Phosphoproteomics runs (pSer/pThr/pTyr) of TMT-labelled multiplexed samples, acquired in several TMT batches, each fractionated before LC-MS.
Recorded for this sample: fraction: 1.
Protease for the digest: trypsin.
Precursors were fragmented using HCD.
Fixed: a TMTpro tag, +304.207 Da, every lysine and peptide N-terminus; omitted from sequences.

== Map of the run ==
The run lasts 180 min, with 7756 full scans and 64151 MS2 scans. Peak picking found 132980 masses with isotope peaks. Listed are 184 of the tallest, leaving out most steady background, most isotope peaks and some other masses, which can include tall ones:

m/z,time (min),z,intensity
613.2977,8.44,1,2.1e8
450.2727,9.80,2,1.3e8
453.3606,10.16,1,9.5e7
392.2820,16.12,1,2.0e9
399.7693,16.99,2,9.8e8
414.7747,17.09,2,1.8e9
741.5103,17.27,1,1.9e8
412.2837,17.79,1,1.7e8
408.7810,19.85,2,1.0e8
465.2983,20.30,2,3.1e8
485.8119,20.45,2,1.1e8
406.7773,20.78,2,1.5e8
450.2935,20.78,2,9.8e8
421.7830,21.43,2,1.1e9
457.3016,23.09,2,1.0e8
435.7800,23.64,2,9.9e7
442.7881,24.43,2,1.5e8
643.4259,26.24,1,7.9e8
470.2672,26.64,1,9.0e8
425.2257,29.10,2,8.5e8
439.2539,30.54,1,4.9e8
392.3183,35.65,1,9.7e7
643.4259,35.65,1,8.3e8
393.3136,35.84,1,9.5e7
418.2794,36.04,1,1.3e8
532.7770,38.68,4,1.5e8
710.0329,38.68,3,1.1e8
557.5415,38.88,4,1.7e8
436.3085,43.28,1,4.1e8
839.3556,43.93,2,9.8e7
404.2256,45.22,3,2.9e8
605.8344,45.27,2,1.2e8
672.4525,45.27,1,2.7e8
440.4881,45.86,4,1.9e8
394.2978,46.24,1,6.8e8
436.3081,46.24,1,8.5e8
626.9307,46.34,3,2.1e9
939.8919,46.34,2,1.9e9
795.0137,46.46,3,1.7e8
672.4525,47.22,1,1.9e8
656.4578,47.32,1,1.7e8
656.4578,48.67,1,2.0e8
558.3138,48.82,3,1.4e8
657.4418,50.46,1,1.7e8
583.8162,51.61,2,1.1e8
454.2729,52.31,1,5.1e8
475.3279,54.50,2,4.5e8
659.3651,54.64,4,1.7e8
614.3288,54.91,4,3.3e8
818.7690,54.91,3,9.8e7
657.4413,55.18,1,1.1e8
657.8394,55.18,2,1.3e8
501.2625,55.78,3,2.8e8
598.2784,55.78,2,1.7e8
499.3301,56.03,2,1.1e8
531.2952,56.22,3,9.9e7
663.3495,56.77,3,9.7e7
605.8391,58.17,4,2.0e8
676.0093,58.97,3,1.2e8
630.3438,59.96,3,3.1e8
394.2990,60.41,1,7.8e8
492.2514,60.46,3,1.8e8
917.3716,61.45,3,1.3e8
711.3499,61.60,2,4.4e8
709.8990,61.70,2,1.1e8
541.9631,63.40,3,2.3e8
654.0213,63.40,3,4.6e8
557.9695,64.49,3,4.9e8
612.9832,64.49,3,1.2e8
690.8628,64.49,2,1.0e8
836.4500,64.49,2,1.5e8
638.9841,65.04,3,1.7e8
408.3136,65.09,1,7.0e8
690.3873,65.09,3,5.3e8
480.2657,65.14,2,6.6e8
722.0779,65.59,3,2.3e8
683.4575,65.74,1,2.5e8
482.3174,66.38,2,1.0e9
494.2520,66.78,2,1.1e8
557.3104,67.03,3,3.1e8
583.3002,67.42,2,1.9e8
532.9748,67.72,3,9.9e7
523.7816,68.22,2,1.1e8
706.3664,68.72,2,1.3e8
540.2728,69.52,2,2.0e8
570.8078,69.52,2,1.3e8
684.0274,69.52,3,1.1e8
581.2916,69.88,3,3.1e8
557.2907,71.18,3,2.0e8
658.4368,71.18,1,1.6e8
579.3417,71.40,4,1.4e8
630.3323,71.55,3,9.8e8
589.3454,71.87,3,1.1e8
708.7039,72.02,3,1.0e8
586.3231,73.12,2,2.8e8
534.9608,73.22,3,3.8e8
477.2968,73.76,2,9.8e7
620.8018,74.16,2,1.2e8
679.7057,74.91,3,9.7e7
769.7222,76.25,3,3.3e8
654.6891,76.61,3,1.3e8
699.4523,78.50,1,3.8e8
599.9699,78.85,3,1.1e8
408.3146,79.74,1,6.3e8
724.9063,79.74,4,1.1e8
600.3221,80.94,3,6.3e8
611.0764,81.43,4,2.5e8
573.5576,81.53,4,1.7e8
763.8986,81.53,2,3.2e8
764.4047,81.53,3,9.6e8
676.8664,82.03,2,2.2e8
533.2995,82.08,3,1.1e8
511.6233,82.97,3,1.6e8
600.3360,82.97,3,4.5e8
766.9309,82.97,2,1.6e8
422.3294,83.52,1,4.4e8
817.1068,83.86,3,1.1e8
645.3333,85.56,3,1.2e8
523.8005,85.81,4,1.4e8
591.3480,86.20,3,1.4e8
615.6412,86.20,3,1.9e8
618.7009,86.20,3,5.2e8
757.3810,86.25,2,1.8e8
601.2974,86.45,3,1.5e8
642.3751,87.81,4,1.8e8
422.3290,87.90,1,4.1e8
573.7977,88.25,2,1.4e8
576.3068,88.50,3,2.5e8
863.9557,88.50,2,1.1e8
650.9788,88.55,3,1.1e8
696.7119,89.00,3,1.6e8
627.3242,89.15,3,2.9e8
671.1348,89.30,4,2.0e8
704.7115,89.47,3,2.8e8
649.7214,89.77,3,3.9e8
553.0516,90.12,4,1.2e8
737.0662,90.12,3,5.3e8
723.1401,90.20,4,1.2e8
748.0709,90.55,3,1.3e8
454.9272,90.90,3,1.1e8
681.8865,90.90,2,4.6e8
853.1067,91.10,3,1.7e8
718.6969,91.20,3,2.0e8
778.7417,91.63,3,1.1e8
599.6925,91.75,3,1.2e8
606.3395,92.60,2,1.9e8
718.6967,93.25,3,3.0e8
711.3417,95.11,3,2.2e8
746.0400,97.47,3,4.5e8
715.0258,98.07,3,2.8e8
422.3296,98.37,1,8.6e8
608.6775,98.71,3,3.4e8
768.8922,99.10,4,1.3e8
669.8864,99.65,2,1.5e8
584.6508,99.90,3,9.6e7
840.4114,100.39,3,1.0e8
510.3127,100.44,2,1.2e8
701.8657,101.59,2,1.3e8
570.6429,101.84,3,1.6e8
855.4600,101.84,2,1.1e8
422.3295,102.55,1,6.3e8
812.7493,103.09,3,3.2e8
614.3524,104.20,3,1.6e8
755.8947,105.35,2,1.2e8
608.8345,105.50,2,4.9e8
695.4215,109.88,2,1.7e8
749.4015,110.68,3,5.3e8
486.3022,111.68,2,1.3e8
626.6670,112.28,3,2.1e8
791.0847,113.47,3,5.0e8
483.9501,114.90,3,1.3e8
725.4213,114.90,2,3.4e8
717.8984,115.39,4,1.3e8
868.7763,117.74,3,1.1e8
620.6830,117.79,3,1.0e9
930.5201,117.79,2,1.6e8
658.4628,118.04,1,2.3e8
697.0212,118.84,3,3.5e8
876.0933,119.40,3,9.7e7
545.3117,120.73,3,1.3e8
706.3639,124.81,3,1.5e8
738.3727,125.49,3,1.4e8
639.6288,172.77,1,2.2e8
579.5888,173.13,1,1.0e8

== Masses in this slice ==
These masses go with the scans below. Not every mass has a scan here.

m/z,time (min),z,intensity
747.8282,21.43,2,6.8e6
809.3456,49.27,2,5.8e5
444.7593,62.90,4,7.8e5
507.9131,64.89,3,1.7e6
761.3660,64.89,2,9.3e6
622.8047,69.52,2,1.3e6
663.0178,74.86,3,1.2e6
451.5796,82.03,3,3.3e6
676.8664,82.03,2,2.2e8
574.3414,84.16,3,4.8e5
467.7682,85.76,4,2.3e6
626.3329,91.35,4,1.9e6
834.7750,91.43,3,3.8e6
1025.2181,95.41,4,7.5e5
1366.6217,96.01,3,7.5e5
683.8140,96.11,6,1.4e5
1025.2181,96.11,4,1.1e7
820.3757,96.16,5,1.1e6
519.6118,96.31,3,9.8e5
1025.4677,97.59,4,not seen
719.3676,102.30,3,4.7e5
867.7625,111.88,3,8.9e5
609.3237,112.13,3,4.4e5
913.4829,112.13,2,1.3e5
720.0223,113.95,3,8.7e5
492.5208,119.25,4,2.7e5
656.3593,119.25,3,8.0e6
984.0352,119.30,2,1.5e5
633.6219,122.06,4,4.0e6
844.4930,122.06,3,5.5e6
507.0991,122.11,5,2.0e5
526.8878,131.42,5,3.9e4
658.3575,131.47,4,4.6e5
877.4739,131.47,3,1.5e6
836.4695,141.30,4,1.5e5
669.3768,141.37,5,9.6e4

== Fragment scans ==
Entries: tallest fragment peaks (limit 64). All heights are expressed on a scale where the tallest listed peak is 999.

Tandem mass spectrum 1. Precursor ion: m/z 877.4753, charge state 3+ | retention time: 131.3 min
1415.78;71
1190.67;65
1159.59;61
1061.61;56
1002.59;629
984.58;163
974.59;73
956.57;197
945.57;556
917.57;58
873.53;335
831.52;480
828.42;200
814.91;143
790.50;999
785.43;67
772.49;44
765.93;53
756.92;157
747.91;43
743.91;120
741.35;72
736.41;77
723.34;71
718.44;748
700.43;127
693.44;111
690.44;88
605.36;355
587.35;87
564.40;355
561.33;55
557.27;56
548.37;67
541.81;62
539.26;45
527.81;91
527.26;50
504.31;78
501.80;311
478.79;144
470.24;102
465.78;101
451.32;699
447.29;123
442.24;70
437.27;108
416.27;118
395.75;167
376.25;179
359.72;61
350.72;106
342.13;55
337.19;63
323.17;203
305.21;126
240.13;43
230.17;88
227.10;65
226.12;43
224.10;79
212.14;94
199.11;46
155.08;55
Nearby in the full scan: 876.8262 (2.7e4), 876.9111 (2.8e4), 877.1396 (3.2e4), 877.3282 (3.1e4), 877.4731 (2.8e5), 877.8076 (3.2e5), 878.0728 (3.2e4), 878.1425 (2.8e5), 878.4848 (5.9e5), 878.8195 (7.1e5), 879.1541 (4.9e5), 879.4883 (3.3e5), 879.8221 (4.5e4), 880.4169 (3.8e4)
Ions assigned: int. GP 155.08, int. PE-CO 199.11, int. PQ 226.12, int. PE 227.10, cleaved tag 305.21, int. PPQ 323.17, b1 376.25, y4++ 395.75, y5-H3PO4++ 437.27, b2 447.29, y1 451.32, int. PPQF 470.24, b3 504.31, int. PPQFS 557.27, y2 564.40, b4-H2O 587.35, b4 605.36, a5 690.44, y3 693.44, b5-H2O 700.43, b5 718.44, y11-H3PO4++ 765.93, y4-H2O 772.49, y4 790.50, y11++ 814.91, b6 831.52, y5-H3PO4 873.53, a7 917.57, b7 945.57, y6-H3PO4 974.59, b8-H2O 984.58, b8 1002.59, y7-H3PO4 1061.61, y7 1159.59
Assignment: AAGTLLNGPPQFSTT(ph)PEIK 98%

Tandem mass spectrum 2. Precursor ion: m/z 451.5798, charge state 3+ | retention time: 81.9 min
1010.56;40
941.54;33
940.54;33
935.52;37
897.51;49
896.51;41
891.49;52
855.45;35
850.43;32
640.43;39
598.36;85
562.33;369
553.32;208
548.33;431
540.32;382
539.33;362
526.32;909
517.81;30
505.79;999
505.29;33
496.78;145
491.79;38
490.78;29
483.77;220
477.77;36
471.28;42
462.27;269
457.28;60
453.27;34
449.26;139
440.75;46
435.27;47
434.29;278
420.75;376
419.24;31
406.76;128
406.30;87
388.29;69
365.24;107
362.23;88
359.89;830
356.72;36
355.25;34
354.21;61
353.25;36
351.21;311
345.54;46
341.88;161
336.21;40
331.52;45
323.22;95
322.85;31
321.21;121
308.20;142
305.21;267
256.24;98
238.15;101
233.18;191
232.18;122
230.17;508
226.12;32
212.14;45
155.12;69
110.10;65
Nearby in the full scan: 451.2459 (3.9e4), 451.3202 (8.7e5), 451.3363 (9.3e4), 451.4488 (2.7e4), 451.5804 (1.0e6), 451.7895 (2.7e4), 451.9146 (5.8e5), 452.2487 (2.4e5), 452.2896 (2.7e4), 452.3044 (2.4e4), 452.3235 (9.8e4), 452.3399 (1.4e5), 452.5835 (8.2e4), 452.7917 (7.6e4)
Ions assigned: cleaved tag 305.21, b3++ 308.20, int. PRP 351.21, b4++ 356.72, b1 362.23, b5++ 420.75, b6-H2O++ 462.27, b6++ 471.28, b7-H3PO4++ 505.79, b8-H3PO4++ 562.33, b3-NH3 598.36, b6 941.54, b7-H3PO4 1010.56
Assignment: GPRPQTS(ph)LL 95%; GPRPQT(ph)SLL 5%

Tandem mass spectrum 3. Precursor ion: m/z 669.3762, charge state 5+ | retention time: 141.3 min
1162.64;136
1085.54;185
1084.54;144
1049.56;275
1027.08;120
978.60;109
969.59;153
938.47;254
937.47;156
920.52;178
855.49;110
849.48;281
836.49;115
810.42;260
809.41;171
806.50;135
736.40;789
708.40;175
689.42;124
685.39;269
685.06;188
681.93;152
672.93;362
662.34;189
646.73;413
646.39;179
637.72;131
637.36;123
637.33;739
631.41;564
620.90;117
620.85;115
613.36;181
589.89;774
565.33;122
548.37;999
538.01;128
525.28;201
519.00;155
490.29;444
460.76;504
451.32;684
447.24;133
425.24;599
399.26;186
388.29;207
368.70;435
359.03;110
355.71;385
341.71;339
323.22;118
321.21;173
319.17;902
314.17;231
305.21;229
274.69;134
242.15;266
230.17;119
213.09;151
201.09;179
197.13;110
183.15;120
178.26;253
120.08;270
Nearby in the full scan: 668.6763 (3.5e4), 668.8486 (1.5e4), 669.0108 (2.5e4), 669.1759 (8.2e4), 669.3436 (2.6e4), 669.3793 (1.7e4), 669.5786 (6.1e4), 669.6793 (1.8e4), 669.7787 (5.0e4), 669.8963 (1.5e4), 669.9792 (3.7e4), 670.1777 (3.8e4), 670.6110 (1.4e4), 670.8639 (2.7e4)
Ions assigned: y2++ 274.69, cleaved tag 305.21, int. LAE 314.17, y1 451.32, b2 490.29, y2 548.37, y5++ 589.89, y6-H3PO4++ 631.41, b3 637.33, y7-H3PO4++ 681.93, y13+++ 685.06, y13+++ 13C 685.39, a4 708.40, b4 736.40, b5 849.48, y10-H2O++ 855.49, b6 920.52, y13++ 1027.08, b7 1049.56, b8 1162.64
Assignment: ANM(ox)VLAEIQPDLGPLTT(ph)PTKPK 95%

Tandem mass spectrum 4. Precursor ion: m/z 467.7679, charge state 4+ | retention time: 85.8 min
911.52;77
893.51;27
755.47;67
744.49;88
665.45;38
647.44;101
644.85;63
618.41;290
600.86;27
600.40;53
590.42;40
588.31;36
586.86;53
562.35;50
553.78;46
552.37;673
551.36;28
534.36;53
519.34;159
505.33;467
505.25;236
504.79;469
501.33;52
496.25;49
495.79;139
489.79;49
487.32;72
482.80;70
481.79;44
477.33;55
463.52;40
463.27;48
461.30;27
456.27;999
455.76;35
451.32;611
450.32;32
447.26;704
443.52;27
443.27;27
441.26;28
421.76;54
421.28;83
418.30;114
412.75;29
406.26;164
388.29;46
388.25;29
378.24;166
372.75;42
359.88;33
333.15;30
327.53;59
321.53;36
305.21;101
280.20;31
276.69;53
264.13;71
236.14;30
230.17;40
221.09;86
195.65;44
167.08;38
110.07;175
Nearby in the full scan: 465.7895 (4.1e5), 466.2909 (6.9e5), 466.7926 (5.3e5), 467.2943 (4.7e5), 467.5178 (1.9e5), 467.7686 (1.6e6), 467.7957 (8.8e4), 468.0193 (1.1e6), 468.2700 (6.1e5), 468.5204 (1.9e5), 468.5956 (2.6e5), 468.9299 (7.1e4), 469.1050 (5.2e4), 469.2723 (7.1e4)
Ions assigned: immonium H 110.07, y2++ 276.69, cleaved tag 305.21, y4-H2O++ 372.75, b4++ 378.24, b5-H2O++ 412.75, b1 418.30, y5-H2O++ 421.28, b5++ 421.76, p-H3PO4++++ 443.27, p-H3PO4++++ 13C 443.52, y1 451.32, b6-H3PO4++ 456.27, p-H2O++++ 463.27, p-NH3++++ 463.52, b6-H2O++ 496.25, b2-H2O 501.33, b7-H3PO4++ 504.79, b6++ 505.25, b2 519.34, y2-H2O 534.36, y2 552.37, b7++ 553.78, a3 590.42, b3-H2O 600.40, b3 618.41, y3-H2O 647.44, y3 665.45, y4-H2O 744.49, b4 755.47, b6-H3PO4 911.52
Assignment: ITVHSS(ph)PPLTK 75%; ITVHS(ph)SPPLTK 20%

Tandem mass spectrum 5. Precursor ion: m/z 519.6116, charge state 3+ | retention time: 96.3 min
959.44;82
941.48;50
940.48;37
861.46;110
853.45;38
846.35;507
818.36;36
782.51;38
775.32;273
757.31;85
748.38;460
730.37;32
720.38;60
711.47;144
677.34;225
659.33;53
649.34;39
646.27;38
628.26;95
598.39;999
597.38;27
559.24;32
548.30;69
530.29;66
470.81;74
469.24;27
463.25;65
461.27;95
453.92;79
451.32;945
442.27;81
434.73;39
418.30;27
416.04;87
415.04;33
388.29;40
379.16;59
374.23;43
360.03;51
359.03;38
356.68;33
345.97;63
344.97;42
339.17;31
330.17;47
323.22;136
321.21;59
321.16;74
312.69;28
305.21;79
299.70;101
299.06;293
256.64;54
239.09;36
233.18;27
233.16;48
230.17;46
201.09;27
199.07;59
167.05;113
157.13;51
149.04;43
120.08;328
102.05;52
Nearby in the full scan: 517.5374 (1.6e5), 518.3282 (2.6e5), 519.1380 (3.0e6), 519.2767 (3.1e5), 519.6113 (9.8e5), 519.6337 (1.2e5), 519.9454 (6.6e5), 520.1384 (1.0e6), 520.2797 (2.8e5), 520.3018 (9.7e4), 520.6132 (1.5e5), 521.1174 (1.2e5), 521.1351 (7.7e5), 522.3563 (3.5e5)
Ions assigned: immonium E 102.05, immonium F 120.08, int. EA 201.09, y2++ 299.70, cleaved tag 305.21, y1 451.32, b2-H3PO4 461.27, b3-H3PO4 548.30, b2 559.24, y2 598.39, b3-H2O 628.26, b3 646.27, b4-H3PO4 677.34, y3 711.47, b5-H3PO4 748.38, b4-H2O 757.31, b4 775.32, y4 782.51, a5 818.36, b5 846.35, b6-H3PO4 861.46, b6 959.44
Assignment: S(ph)SSEALFK 80%; SS(ph)SEALFK 20%

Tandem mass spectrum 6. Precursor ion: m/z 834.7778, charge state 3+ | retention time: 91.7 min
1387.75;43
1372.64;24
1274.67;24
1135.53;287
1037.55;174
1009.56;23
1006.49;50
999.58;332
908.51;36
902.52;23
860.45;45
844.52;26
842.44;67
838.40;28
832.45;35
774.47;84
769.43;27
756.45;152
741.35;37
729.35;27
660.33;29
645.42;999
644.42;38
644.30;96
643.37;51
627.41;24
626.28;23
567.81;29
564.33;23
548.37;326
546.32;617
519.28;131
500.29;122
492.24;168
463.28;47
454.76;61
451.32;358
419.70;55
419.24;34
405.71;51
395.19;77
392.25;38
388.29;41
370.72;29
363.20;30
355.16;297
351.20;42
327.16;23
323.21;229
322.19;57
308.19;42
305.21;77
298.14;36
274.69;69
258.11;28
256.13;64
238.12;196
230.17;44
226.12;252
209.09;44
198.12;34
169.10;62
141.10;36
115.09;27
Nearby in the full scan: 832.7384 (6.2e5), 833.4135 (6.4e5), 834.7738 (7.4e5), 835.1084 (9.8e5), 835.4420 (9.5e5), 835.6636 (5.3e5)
Ions assigned: int. PA-CO 141.10, int. PA 169.10, int. PQ-CO 198.12, int. PQ 226.12, int. PAS-H2O 238.12, int. PAS 256.13, int. QE 258.11, y2++ 274.69, int. PAE 298.14, cleaved tag 305.21, y3++ 323.21, int. PQE 355.16, int. PPPA 363.20, b1 392.25, int. PPAE 395.19, y1 451.32, b2 463.28, int. PPPAE 492.24, y6++ 500.29, b3-H3PO4 546.32, y2 548.37, b3-H2O 626.28, y3-H2O 627.41, b4-H3PO4 643.37, b3 644.30, y3 645.42, b4 741.35, y4-H2O 756.45, y4 774.47, b5 838.40, y5 902.52, b7-H3PO4 908.51, y6 999.58, b7 1006.49, b8-H3PO4 1037.55, b8 1135.53, b11-H2O 1372.64
Assignment: SAT(ph)PPPAEPASLPQEPPK 98%

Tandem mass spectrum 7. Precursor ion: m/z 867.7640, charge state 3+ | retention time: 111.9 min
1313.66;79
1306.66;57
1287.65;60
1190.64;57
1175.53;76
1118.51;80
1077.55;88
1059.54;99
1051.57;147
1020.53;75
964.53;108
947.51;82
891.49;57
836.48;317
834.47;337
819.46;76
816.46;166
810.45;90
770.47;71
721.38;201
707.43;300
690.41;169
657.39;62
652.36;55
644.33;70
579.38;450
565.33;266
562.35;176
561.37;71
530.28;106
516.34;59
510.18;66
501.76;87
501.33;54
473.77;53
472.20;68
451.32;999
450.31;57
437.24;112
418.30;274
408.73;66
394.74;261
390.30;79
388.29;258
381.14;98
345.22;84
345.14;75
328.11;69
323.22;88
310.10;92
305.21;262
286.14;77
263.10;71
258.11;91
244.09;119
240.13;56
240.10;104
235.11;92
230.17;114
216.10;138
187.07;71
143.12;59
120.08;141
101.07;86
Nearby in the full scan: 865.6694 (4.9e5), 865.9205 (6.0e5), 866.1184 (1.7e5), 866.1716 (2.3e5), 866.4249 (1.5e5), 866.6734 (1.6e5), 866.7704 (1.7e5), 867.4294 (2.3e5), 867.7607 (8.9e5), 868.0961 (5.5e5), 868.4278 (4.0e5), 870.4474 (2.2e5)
Ions assigned: immonium Q 101.07, immonium F 120.08, int. GE 187.07, int. SQ 216.10, int. FS 235.11, int. QE-H2O 240.10, int. GEG 244.09, int. QE 258.11, int. DF 263.10, int. GID 286.14, cleaved tag 305.21, int. SQE 345.14, a1 390.30, b1 418.30, y1 451.32, y5-H2O++ 473.77, b2-CH4SO 501.33, y2-H2O 561.37, y2-NH3 562.35, b2 565.33, y2 579.38, b3 652.36, y3-NH3 690.41, y3 707.43, b4-H3PO4 721.38, b5-H3PO4 834.47, y4 836.48, b6-H3PO4 891.49, y5-NH3 947.51, y5 964.53, b7-H3PO4 1020.53, y6 1051.57, b8-H3PO4 1077.55, b7 1118.51, b8 1175.53, b9-H3PO4 1190.64, y8 1313.66
Assignment: IM(ox)SS(ph)IGEGIDFSQEQQK 95%

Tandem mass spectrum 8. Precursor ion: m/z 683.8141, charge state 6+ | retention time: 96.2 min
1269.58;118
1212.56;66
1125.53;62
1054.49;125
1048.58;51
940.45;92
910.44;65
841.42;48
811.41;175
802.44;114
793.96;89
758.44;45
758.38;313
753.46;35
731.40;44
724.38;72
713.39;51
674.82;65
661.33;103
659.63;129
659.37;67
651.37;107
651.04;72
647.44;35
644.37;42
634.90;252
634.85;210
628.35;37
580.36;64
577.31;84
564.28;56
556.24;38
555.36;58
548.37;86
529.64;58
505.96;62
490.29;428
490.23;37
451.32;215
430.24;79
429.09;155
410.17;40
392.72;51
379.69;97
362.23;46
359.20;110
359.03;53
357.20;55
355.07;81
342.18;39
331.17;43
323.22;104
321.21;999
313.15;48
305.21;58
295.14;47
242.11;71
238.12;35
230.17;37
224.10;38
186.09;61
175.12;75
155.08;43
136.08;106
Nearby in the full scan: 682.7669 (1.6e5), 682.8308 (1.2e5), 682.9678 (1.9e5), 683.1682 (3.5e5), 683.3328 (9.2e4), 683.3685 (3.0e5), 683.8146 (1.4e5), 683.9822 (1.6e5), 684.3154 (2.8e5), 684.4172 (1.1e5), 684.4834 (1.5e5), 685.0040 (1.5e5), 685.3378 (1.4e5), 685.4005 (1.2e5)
Ions assigned: immonium Y 136.08, y1 175.12, int. PGS-H2O 224.10, int. PGS 242.11, int. QPS-H2O 295.14, cleaved tag 305.21, int. QPS 313.15, y5++ 331.17, b1 362.23, y6++ 379.69, int. PSAAY 490.23, b2 490.29, y4 564.28, b4 644.37, y5 661.33, b5-H2O 713.39, b5 731.40, y6 758.38, b6 802.44, y7-H3PO4 841.42
Assignment: GQPGSAYDGTGQPSAAYLSM(ox)SQGAVANANST(ph)PPPYER 75%

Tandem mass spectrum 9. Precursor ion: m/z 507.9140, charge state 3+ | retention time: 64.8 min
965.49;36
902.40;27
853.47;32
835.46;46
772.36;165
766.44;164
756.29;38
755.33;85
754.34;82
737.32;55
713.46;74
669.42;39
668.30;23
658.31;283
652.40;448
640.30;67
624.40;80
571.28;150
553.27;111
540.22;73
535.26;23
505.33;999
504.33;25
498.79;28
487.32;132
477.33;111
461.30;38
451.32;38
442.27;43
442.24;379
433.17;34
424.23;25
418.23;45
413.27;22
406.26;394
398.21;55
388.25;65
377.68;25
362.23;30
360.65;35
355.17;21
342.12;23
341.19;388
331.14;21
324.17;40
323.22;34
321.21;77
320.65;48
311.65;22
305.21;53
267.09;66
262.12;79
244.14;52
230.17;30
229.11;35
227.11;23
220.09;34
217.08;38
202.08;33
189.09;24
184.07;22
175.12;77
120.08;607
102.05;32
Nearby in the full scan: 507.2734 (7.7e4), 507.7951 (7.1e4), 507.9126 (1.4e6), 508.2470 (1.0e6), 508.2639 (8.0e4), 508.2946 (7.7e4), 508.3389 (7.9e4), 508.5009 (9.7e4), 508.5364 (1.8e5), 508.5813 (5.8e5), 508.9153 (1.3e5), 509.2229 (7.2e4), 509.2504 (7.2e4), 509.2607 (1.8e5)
Ions assigned: immonium E 102.05, immonium F 120.08, y1 175.12, int. NS-H2O 184.07, int. SE-CO 189.09, int. NS 202.08, int. SE 217.08, y3++ 220.09, y2-H3PO4 244.14, int. FN 262.12, cleaved tag 305.21, y3-H3PO4 341.19, y2 342.12, b1 406.26, y4-H3PO4 442.24, a2 477.33, b2-H2O 487.32, b2 505.33, y4 540.22, y5-H3PO4 571.28, a3 624.40, b3 652.40, y6-H3PO4 658.31, y6 756.29, b4 766.44, y7-H3PO4 772.36, b5-H2O 835.46, b5 853.47, b6-NH3 965.49
Assignment: TVFNSETPS(ph)R 99%

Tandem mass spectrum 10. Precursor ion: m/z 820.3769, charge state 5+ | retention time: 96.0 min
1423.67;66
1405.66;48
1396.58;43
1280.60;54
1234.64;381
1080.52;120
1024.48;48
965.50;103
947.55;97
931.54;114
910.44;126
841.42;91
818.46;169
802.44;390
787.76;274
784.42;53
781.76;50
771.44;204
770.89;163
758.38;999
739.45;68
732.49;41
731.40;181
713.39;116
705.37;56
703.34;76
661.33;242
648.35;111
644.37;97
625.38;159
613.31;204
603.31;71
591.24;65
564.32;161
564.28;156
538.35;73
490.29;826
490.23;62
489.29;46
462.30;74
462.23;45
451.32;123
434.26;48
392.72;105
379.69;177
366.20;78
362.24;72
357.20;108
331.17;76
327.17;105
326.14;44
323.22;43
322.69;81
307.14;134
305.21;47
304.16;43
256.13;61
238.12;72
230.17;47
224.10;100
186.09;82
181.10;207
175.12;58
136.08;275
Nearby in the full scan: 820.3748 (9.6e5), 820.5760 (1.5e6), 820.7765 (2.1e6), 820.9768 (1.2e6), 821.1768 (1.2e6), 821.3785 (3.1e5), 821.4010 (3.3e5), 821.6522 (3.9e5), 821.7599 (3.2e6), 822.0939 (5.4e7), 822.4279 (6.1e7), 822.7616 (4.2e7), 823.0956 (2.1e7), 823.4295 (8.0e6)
Ions assigned: immonium Y 136.08, y1 175.12, int. GQ 186.09, int. PSA-H2O 238.12, int. PSA 256.13, y2 304.16, cleaved tag 305.21, int. PSAA 327.17, y5++ 331.17, b1 362.24, y6++ 379.69, a2 462.30, int. PSAAY 490.23, b2 490.29, y4 564.28, int. PGSAYD 591.24, int. PSAAYL 603.31, b4 644.37, y5 661.33, b5-H2O 713.39, b5 731.40, y6 758.38, b6-H2O 784.42, b6 802.44, y7-H3PO4 841.42, b7 965.50, b8 1080.52, y12 1396.58, b12-H2O 1405.66, b12 1423.67
Assignment: GQPGSAYDGTGQPSAAYLSM(ox)SQGAVANANST(ph)PPPYER 80%; GQPGSAYDGTGQPSAAYLSM(ox)SQGAVANANS(ph)TPPPYER 5%

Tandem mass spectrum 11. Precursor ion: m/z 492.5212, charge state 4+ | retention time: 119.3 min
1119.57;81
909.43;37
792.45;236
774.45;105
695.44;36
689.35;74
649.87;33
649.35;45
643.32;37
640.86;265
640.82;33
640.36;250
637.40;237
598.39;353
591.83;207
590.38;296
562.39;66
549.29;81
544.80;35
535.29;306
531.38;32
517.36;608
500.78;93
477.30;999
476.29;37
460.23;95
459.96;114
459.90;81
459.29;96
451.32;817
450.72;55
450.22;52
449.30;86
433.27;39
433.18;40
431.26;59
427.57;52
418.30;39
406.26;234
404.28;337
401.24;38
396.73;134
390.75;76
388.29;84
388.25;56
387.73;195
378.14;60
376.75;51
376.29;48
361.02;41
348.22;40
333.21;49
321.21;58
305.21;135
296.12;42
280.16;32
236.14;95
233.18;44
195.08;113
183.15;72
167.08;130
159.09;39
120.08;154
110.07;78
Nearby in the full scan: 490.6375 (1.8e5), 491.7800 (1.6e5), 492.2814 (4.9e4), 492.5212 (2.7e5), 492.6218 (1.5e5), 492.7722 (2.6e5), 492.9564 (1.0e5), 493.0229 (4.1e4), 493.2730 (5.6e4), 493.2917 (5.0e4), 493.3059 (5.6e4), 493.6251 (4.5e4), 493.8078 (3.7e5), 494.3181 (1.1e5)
Ions assigned: immonium H 110.07, immonium W 159.09, cleaved tag 305.21, int. PLS(ph) 378.14, y3++ 387.73, b1 406.26, a2 449.30, y1 451.32, b2-H2O 459.29, y8+++ 459.90, y8+++ 13C 460.23, b2 477.30, y5++ 500.78, y6-H3PO4++ 535.29, a3 562.39, b3 590.38, y7-H3PO4++ 591.83, y2 637.40, y8-H3PO4++ 640.36, y7++ 640.82, y8-H3PO4++ 13C 640.86, y8++ 689.35, y3 774.45
Assignment: TALPLS(ph)PEHWK 99%

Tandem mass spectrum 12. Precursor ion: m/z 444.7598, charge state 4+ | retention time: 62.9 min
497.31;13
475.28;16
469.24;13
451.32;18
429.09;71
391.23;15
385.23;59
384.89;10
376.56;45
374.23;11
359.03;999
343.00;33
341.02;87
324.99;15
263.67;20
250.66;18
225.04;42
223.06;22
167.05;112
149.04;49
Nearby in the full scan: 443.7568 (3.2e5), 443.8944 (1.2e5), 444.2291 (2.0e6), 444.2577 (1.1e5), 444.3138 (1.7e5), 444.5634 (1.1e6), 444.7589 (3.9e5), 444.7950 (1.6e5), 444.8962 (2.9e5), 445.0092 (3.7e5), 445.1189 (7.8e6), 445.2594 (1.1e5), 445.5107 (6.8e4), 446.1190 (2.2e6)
Ions assigned: b5-H3PO4++ 391.23, y1 451.32, b7-H3PO4++ 497.31
Assignment: S(ph)PGRPLVPHK 70%

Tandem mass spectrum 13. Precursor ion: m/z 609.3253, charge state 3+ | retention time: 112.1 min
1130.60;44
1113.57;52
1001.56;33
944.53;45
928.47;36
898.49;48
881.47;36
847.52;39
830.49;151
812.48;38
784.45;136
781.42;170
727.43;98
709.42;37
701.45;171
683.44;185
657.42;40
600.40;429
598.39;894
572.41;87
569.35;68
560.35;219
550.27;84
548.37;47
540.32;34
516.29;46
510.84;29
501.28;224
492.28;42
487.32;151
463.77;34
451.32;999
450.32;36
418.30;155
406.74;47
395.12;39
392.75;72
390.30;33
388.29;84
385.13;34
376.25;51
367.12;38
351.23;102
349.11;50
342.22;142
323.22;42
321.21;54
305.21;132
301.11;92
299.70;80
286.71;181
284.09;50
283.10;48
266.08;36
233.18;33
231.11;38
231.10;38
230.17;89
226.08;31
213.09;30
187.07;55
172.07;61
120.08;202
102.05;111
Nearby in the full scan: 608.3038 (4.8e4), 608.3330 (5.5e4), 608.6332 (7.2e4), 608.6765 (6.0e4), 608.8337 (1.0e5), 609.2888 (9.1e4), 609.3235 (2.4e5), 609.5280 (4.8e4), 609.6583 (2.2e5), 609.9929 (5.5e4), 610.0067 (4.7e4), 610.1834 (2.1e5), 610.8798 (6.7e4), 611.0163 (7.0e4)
Ions assigned: immonium E 102.05, immonium F 120.08, int. NG 172.07, int. GE 187.07, int. TE-H2O 213.09, int. TE 231.10, int. ENG-H2O 283.10, y2++ 299.70, int. ENG 301.11, cleaved tag 305.21, a1 390.30, b1 418.30, y1 451.32, b2-H3PO4 487.32, y2 598.39, b3-H3PO4 600.40, b4-H3PO4 701.45, y3-H2O 709.42, y3 727.43, b4-H2O 781.42, y4 784.45, b5-H3PO4 830.49, y5-NH3 881.47, y5 898.49, b5 928.47, b6-H3PO4 944.53, b7-H3PO4 1001.56, b8-H3PO4 1130.60
Assignment: LS(ph)ITENGEFK 99%

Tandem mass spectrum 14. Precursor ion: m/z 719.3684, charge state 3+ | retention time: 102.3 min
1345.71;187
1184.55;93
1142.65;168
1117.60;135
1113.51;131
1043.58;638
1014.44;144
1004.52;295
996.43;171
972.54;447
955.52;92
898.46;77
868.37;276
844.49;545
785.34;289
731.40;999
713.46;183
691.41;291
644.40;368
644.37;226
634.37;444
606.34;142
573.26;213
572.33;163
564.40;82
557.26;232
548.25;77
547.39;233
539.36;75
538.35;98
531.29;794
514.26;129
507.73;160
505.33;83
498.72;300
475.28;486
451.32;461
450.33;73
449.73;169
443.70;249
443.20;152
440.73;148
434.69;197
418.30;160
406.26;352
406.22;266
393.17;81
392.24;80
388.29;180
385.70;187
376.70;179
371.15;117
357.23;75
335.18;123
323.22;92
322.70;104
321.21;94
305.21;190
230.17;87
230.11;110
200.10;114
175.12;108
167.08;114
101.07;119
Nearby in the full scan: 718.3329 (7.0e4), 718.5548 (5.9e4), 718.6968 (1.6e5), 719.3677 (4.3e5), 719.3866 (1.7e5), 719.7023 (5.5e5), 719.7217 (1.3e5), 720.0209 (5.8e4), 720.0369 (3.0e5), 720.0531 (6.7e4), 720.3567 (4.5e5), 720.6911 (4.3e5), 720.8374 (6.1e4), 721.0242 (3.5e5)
Ions assigned: immonium Q 101.07, y1 175.12, int. AQ 200.10, int. TQ 230.11, cleaved tag 305.21, b1 392.24, b2-H3PO4 475.28, y5-NH3 514.26, y5 531.29, b3-H3PO4 572.33, b2 573.26, y6 644.37, y7 731.40, b4 785.34, y8 844.49, b5-H2O 868.37, y9-NH3 955.52, y9 972.54, b6-H2O 996.43, b6 1014.44, y10 1043.58, b7 1113.51, y11 1142.65, b8 1184.55
Assignment: ST(ph)PDTQVAQLSLPTASR 98%

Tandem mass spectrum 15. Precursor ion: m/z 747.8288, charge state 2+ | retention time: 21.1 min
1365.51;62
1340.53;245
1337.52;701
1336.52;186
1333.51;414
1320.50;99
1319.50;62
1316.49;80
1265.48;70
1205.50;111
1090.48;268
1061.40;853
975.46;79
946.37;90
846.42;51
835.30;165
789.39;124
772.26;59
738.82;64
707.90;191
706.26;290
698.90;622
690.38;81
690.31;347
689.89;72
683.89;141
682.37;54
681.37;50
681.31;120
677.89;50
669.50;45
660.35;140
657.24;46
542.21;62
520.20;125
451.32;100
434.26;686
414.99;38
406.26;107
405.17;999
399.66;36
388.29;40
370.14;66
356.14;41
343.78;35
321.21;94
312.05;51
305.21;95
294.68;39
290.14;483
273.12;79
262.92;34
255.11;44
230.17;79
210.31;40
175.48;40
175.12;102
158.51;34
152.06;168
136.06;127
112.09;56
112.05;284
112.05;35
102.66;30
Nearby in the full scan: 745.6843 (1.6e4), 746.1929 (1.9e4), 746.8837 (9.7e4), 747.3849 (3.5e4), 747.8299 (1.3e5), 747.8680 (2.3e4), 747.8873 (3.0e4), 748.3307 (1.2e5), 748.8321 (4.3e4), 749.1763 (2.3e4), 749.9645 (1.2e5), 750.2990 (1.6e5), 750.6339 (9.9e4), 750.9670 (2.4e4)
Ions assigned: immonium R-NH3 112.09, y2-NH3 273.12, y2 290.14, cleaved tag 305.21, int. PEE 356.14, y3 405.17, a1 406.26, b1 434.26, y4 520.20, int. PEEGE 542.21, int. PEEGED 657.24, b3 660.35, b9++ 681.31, y6 706.26, p-H2O++ 738.82, b4 789.39, y7 835.30, b5 846.42, b6 975.46, y9 1061.40, b7 1090.48, b8 1205.50
Assignment: EPEEGEDDRD 99%

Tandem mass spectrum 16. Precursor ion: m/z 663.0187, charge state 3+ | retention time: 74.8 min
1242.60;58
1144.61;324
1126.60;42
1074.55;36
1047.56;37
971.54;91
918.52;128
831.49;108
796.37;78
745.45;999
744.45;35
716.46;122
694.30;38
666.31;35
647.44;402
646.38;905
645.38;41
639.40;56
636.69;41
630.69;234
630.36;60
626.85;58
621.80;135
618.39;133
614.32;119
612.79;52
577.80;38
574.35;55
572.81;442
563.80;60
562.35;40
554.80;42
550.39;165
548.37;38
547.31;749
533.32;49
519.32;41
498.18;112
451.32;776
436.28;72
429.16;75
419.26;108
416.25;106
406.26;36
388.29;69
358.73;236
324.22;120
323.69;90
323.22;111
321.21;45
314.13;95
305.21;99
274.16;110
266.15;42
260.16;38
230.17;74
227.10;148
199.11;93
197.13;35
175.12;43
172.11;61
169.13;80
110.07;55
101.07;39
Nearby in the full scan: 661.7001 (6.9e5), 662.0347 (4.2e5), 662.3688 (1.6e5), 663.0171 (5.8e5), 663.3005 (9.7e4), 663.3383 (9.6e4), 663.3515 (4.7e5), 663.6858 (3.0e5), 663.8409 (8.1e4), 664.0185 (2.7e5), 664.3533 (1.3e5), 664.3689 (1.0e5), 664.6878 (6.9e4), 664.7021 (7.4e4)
Ions assigned: immonium Q 101.07, int. VP-CO 169.13, int. VP 197.13, int. PE-CO 199.11, int. PE 227.10, cleaved tag 305.21, int. PES 314.13, y3++ 324.22, y4-H3PO4++ 358.73, y5-H3PO4++ 416.25, b1 419.26, int. PESD 429.16, y1 451.32, a2 519.32, b2 547.31, y2 550.39, y8-H3PO4++ 572.81, y8-H2O++ 612.79, a3 618.39, y8++ 621.80, p-H3PO4+++ 630.36, b3 646.38, y3 647.44, y4-H3PO4 716.46, b4 745.45, y5-H3PO4 831.49, y6-H3PO4 918.52, b6 971.54, y7-H3PO4 1047.56, y8-H3PO4 1144.61, y8 1242.60
Assignment: NQVVPESDS(ph)PVK 99%

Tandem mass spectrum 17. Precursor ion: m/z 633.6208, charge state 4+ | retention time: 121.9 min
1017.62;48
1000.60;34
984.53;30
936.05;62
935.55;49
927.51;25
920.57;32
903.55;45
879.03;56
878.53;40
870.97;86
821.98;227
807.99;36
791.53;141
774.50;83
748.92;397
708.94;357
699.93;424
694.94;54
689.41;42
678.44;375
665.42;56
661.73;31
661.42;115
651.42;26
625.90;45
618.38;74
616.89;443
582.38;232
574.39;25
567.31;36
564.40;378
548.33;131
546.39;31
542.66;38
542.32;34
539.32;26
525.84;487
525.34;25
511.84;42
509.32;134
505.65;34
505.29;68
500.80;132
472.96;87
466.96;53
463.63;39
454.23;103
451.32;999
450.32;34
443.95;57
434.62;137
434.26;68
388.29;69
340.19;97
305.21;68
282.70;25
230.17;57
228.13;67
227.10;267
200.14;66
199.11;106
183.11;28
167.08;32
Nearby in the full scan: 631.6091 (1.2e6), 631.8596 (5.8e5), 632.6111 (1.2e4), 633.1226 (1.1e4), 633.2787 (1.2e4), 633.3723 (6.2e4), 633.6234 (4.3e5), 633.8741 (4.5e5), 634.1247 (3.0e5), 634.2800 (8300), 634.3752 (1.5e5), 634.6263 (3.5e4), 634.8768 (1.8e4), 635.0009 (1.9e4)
Ions assigned: int. PE-CO 199.11, int. LN-CO 200.14, int. PE 227.10, int. LN 228.13, y2++ 282.70, cleaved tag 305.21, int. PEL 340.19, b1 434.26, y1 451.32, int. PELN 454.23, y6-NH3++ 500.80, b2 505.29, y6++ 509.32, b4++ 525.84, y2-H2O 546.39, y2 564.40, int. PELNL 567.31, b5++ 582.38, b6-H3PO4++ 616.89, b3 618.38, y3-NH3 661.42, b7-H3PO4++ 665.42, y3 678.44, b8-H3PO4++ 708.94, b8-H2O++ 748.92, y4-NH3 774.50, y4 791.53, b10-H3PO4++ 821.98, b10++ 870.97, b11-H3PO4++ 878.53, b11-H3PO4++ 13C 879.03, y5-NH3 903.55, y5 920.57, b11++ 927.51, b12-H3PO4++ 935.55, b12-H3PO4++ 13C 936.05, b12++ 984.53, y6-NH3 1000.60, y6 1017.62
Assignment: EALKIS(ph)PSPELNLK 90%

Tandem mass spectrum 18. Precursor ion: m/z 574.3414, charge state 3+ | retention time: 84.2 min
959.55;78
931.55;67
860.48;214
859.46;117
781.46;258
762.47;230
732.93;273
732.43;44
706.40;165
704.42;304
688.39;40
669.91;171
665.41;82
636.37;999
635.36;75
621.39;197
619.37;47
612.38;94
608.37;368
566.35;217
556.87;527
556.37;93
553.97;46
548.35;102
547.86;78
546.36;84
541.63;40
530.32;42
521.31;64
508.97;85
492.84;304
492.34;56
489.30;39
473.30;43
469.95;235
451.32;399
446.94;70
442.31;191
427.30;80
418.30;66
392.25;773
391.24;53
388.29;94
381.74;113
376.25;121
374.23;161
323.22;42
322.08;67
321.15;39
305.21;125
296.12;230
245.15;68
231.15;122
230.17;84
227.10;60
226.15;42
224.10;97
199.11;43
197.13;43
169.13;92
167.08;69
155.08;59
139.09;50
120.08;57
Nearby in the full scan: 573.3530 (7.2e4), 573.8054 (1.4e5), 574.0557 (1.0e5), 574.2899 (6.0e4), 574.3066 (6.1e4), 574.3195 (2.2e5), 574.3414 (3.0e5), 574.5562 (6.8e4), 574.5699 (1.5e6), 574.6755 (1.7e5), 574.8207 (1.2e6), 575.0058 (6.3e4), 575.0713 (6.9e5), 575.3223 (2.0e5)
Ions assigned: cleaved tag 305.21, y4++ 381.74, b1 418.30, y1 451.32, y2 566.35, b4 619.37, y3 665.41, b5-H2O 688.39, b5 706.40, y4 762.47, b7 860.48, a8 931.55, b8 959.55
Assignment: LSGGSPGVPVDK 99%

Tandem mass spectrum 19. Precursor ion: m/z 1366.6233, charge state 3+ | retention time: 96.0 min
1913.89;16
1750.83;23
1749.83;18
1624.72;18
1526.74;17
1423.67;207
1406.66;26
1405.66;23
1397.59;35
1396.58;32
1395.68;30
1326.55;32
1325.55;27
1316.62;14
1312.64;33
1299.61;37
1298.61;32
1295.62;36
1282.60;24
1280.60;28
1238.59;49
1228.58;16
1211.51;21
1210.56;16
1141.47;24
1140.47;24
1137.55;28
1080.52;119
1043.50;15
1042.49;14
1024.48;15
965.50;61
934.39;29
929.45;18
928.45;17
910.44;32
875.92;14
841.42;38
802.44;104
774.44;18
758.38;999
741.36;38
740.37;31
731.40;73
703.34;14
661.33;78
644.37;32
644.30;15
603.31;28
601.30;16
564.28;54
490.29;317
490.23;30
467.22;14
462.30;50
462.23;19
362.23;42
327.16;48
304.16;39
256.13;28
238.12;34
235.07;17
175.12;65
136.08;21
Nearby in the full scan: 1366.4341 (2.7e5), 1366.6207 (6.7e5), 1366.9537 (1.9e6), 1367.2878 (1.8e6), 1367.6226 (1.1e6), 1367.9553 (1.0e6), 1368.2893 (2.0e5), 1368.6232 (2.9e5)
Ions assigned: immonium Y 136.08, y1 175.12, int. SM(ox) 235.07, int. PSA-H2O 238.12, int. PSA 256.13, y2 304.16, int. PSAA 327.16, b1 362.23, a2 462.30, y3 467.22, int. PSAAY 490.23, b2 490.29, y4 564.28, int. PSAAYL 603.31, y5-NH3 644.30, b4 644.37, y5 661.33, b5 731.40, y6-H2O 740.37, y6-NH3 741.36, y6 758.38, a6 774.44, b6 802.44, y7-H3PO4 841.42, y8-H3PO4 928.45, y8-H3PO4 13C 929.45, b7 965.50, y9-H3PO4 1042.49, y9-H3PO4 13C 1043.50, b8 1080.52, b9 1137.55, y9 1140.47, y9 13C 1141.47, y10 1211.51, b10 1238.59, b11 1295.62, y12-H3PO4 1298.61, y12-H3PO4 13C 1299.61, y11 1325.55, y11 13C 1326.55, a12 1395.68, y12 1396.58, y12 13C 1397.59, b12-H2O 1405.66, b12-NH3 1406.66, b12 1423.67, b16 1749.83, b16 13C 1750.83
Assignment: GQPGSAYDGTGQPSAAYLSM(ox)SQGAVANANST(ph)PPPYER 90%; GQPGSAYDGTGQPSAAYLSM(ox)SQGAVANANS(ph)TPPPYER 10%

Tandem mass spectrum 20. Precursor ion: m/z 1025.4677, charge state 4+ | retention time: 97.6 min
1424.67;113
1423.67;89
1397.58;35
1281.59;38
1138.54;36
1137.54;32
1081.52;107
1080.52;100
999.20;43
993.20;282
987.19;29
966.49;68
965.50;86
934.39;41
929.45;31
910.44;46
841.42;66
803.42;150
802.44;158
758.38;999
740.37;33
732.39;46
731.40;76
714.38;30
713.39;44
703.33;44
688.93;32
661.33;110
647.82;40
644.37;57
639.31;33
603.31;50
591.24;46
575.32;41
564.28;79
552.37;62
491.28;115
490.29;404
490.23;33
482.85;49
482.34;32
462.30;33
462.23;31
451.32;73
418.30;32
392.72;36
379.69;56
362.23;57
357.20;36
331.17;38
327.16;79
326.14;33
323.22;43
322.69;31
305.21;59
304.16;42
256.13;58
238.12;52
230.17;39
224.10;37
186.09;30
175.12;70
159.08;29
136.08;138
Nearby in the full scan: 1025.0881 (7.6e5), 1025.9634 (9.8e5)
Ions assigned: immonium Y 136.08, int. SA 159.08, y1 175.12, int. GQ 186.09, int. PSA-H2O 238.12, int. PSA 256.13, y2 304.16, cleaved tag 305.21, int. PSAA 327.16, y5++ 331.17, b1 362.23, y6++ 379.69, a2 462.30, int. PSAAY 490.23, b2 490.29, y4 564.28, int. PGSAYD 591.24, int. PSAAYL 603.31, b4 644.37, y5 661.33, b5-H2O 713.39, b5-NH3 714.38, b5 731.40, y6-H2O 740.37, y6 758.38, b6 802.44, y7-H3PO4 841.42, b7 965.50, b8 1080.52, b8 13C 1081.52, b9 1137.54, b12 1423.67, b12 13C 1424.67
Assignment: GQPGSAYDGTGQPSAAYLSM(ox)SQGAVANANST(ph)PPPYER via the M+1 peak 60%; GQPGSAYDGTGQPSAAYLSM(ox)SQGAVANANS(ph)TPPPYER via the M+1 peak 5%; GQPGSAYDGTGQPSAAYLSM(ox)SQGAVAN(deam)ANST(ph)PPPYER 5%

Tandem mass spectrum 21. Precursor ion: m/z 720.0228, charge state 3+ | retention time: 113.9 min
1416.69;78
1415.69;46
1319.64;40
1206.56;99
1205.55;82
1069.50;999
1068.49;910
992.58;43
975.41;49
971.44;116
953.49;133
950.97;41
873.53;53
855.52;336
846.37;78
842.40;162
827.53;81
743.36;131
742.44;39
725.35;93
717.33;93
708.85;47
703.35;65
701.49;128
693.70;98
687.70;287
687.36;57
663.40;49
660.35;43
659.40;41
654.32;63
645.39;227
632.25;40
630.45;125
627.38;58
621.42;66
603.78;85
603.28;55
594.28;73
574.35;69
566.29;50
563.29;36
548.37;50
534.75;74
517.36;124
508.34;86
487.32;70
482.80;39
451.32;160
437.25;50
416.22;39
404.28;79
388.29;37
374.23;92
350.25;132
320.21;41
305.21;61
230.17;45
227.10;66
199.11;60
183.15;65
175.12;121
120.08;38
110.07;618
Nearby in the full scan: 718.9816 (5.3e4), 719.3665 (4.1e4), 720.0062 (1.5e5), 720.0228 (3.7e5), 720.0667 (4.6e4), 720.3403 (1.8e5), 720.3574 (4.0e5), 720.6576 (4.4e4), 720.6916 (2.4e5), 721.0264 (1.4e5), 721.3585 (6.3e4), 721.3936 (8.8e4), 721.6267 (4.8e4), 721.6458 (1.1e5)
Ions assigned: immonium H 110.07, immonium F 120.08, y1 175.12, int. PE-CO 199.11, int. PE 227.10, cleaved tag 305.21, y3 437.25, b2-H3PO4 487.32, y8++ 534.75, y4 566.29, b3-H3PO4 574.35, y9-H2O++ 594.28, y9++ 603.28, int. PEFEE 632.25, b4-H3PO4 645.39, b3-H2O 654.32, p-H3PO4+++ 687.36, b4-H2O 725.35, b5-H3PO4 742.44, b4 743.36, y6 842.40, b6-H3PO4 855.52, b6 953.49, y7 971.44, b7-H3PO4 992.58, y8 1068.49, y8 13C 1069.50, y9 1205.55, y9 13C 1206.56, y11 1415.69, y11 13C 1416.69
Assignment: S(ph)LSAPLHPEFEEVYR 98%

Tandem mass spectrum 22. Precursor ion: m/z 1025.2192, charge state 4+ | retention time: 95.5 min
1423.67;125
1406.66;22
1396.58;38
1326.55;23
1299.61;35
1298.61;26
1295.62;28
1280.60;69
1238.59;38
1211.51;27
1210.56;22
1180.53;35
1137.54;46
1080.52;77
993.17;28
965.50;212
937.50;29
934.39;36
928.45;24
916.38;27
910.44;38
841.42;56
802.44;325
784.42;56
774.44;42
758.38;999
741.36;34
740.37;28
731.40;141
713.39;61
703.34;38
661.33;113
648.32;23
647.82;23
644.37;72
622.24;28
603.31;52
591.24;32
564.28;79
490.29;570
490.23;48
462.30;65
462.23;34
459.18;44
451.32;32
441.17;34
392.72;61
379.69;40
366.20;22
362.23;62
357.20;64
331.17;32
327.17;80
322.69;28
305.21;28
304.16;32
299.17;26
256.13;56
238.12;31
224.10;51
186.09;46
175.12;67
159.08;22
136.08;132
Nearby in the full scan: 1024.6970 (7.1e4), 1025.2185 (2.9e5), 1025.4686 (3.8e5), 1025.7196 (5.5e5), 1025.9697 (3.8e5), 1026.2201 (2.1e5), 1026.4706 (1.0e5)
Same neutral mass as scan 19, at another charge and at about the same time. The peaks in common include scan 19's b12, y1, y2, y4, y5, y6, y10 and y12.
Ions assigned: immonium Y 136.08, int. SA 159.08, y1 175.12, int. GQ 186.09, int. PSA-H2O 238.12, int. PSA 256.13, int. GAVA 299.17, y2 304.16, cleaved tag 305.21, int. PSAA 327.17, y5++ 331.17, b1 362.23, y6++ 379.69, a2 462.30, int. PSAAY 490.23, b2 490.29, y4 564.28, int. PGSAYD 591.24, int. PSAAYL 603.31, b4 644.37, y5 661.33, b5-H2O 713.39, b5 731.40, y6-H2O 740.37, y6-NH3 741.36, y6 758.38, a6 774.44, b6-H2O 784.42, b6 802.44, y7-H3PO4 841.42, y8-H3PO4 928.45, a7 937.50, b7 965.50, b8 1080.52, b9 1137.54, y10 1211.51, b10 1238.59, b11 1295.62, y12-H3PO4 1298.61, y12-H3PO4 13C 1299.61, y12 1396.58, b12 1423.67
Assignment: GQPGSAYDGTGQPSAAYLSM(ox)SQGAVANANST(ph)PPPYER 85%; GQPGSAYDGTGQPSAAYLSM(ox)SQGAVANANS(ph)TPPPYER 15%

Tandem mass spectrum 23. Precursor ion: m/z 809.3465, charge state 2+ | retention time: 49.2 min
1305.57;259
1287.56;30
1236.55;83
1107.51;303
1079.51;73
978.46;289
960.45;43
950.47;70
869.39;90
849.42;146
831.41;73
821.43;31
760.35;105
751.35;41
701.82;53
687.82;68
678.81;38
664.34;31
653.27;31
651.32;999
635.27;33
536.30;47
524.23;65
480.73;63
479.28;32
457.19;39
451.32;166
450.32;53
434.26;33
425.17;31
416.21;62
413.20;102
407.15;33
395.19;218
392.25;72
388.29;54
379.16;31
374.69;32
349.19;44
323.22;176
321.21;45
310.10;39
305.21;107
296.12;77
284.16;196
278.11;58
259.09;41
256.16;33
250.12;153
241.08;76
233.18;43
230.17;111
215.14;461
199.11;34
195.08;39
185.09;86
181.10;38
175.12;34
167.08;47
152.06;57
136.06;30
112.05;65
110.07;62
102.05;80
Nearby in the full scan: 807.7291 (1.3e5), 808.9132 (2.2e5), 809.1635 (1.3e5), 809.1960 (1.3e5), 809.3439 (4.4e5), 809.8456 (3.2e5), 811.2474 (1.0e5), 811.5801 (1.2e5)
Ions assigned: immonium E 102.05, int. PT-H2O 181.10, int. PT 199.11, y2 215.14, int. EE-H2O 241.08, int. EE 259.09, y3-H3PO4 284.16, cleaved tag 305.21, b1 392.25, y4-H3PO4 413.20, int. PTEE 457.19, b2 479.28, b3 536.30, b4 651.32, p-H3PO4++ 760.35, a6 821.43, b6-H2O 831.41, b6 849.42, y8-H3PO4 869.39, a7 950.47, b7-H2O 960.45, b7 978.46, a8 1079.51, b8 1107.51, b9 1236.55, b10-H3PO4 1305.57
Assignment: SSGDPTEEES(ph)PV 99%

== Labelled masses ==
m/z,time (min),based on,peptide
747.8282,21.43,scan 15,EPEEGEDDRD
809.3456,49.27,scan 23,SSGDPTEEES(ph)PV
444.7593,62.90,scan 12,S(ph)PGRPLVPHK (uncertain)
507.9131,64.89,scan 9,TVFNSETPS(ph)R
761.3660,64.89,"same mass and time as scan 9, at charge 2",TVFNSETPS(ph)R
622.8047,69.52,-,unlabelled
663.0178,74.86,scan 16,NQVVPESDS(ph)PVK
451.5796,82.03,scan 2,GPRPQTS(ph)LL (site uncertain)
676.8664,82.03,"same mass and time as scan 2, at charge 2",GPRPQTS(ph)LL (site uncertain)
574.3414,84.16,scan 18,LSGGSPGVPVDK
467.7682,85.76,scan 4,ITVHSS(ph)PPLTK (site uncertain)
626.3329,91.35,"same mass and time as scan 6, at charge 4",SAT(ph)PPPAEPASLPQEPPK
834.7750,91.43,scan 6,SAT(ph)PPPAEPASLPQEPPK
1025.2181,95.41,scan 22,GQPGSAYDGTGQPSAAYLSM(ox)SQGAVANANST(ph)PPPYER (site uncertain)
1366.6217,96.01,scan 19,GQPGSAYDGTGQPSAAYLSM(ox)SQGAVANANST(ph)PPPYER (site uncertain)
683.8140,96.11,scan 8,GQPGSAYDGTGQPSAAYLSM(ox)SQGAVANANST(ph)PPPYER (uncertain)
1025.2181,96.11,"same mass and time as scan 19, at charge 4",GQPGSAYDGTGQPSAAYLSM(ox)SQGAVANANST(ph)PPPYER (site uncertain)
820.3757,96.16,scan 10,GQPGSAYDGTGQPSAAYLSM(ox)SQGAVANANST(ph)PPPYER (site uncertain)
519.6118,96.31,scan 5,S(ph)SSEALFK (site uncertain)
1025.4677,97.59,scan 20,GQPGSAYDGTGQPSAAYLSM(ox)SQGAVANANST(ph)PPPYER via the M+1 peak (uncertain)
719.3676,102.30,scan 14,ST(ph)PDTQVAQLSLPTASR
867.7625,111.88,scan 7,IM(ox)SS(ph)IGEGIDFSQEQQK
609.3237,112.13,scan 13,LS(ph)ITENGEFK
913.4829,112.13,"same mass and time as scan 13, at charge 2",LS(ph)ITENGEFK
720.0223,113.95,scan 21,S(ph)LSAPLHPEFEEVYR
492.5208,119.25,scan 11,TALPLS(ph)PEHWK
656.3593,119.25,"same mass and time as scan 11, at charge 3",TALPLS(ph)PEHWK
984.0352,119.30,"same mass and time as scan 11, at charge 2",TALPLS(ph)PEHWK
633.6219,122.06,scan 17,EALKIS(ph)PSPELNLK
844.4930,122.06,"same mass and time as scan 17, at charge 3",EALKIS(ph)PSPELNLK
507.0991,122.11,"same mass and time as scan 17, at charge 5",EALKIS(ph)PSPELNLK
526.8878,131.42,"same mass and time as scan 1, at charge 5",AAGTLLNGPPQFSTT(ph)PEIK
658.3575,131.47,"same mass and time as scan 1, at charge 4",AAGTLLNGPPQFSTT(ph)PEIK
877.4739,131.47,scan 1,AAGTLLNGPPQFSTT(ph)PEIK
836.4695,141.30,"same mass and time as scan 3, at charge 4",ANM(ox)VLAEIQPDLGPLTT(ph)PTKPK
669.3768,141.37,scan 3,ANM(ox)VLAEIQPDLGPLTT(ph)PTKPK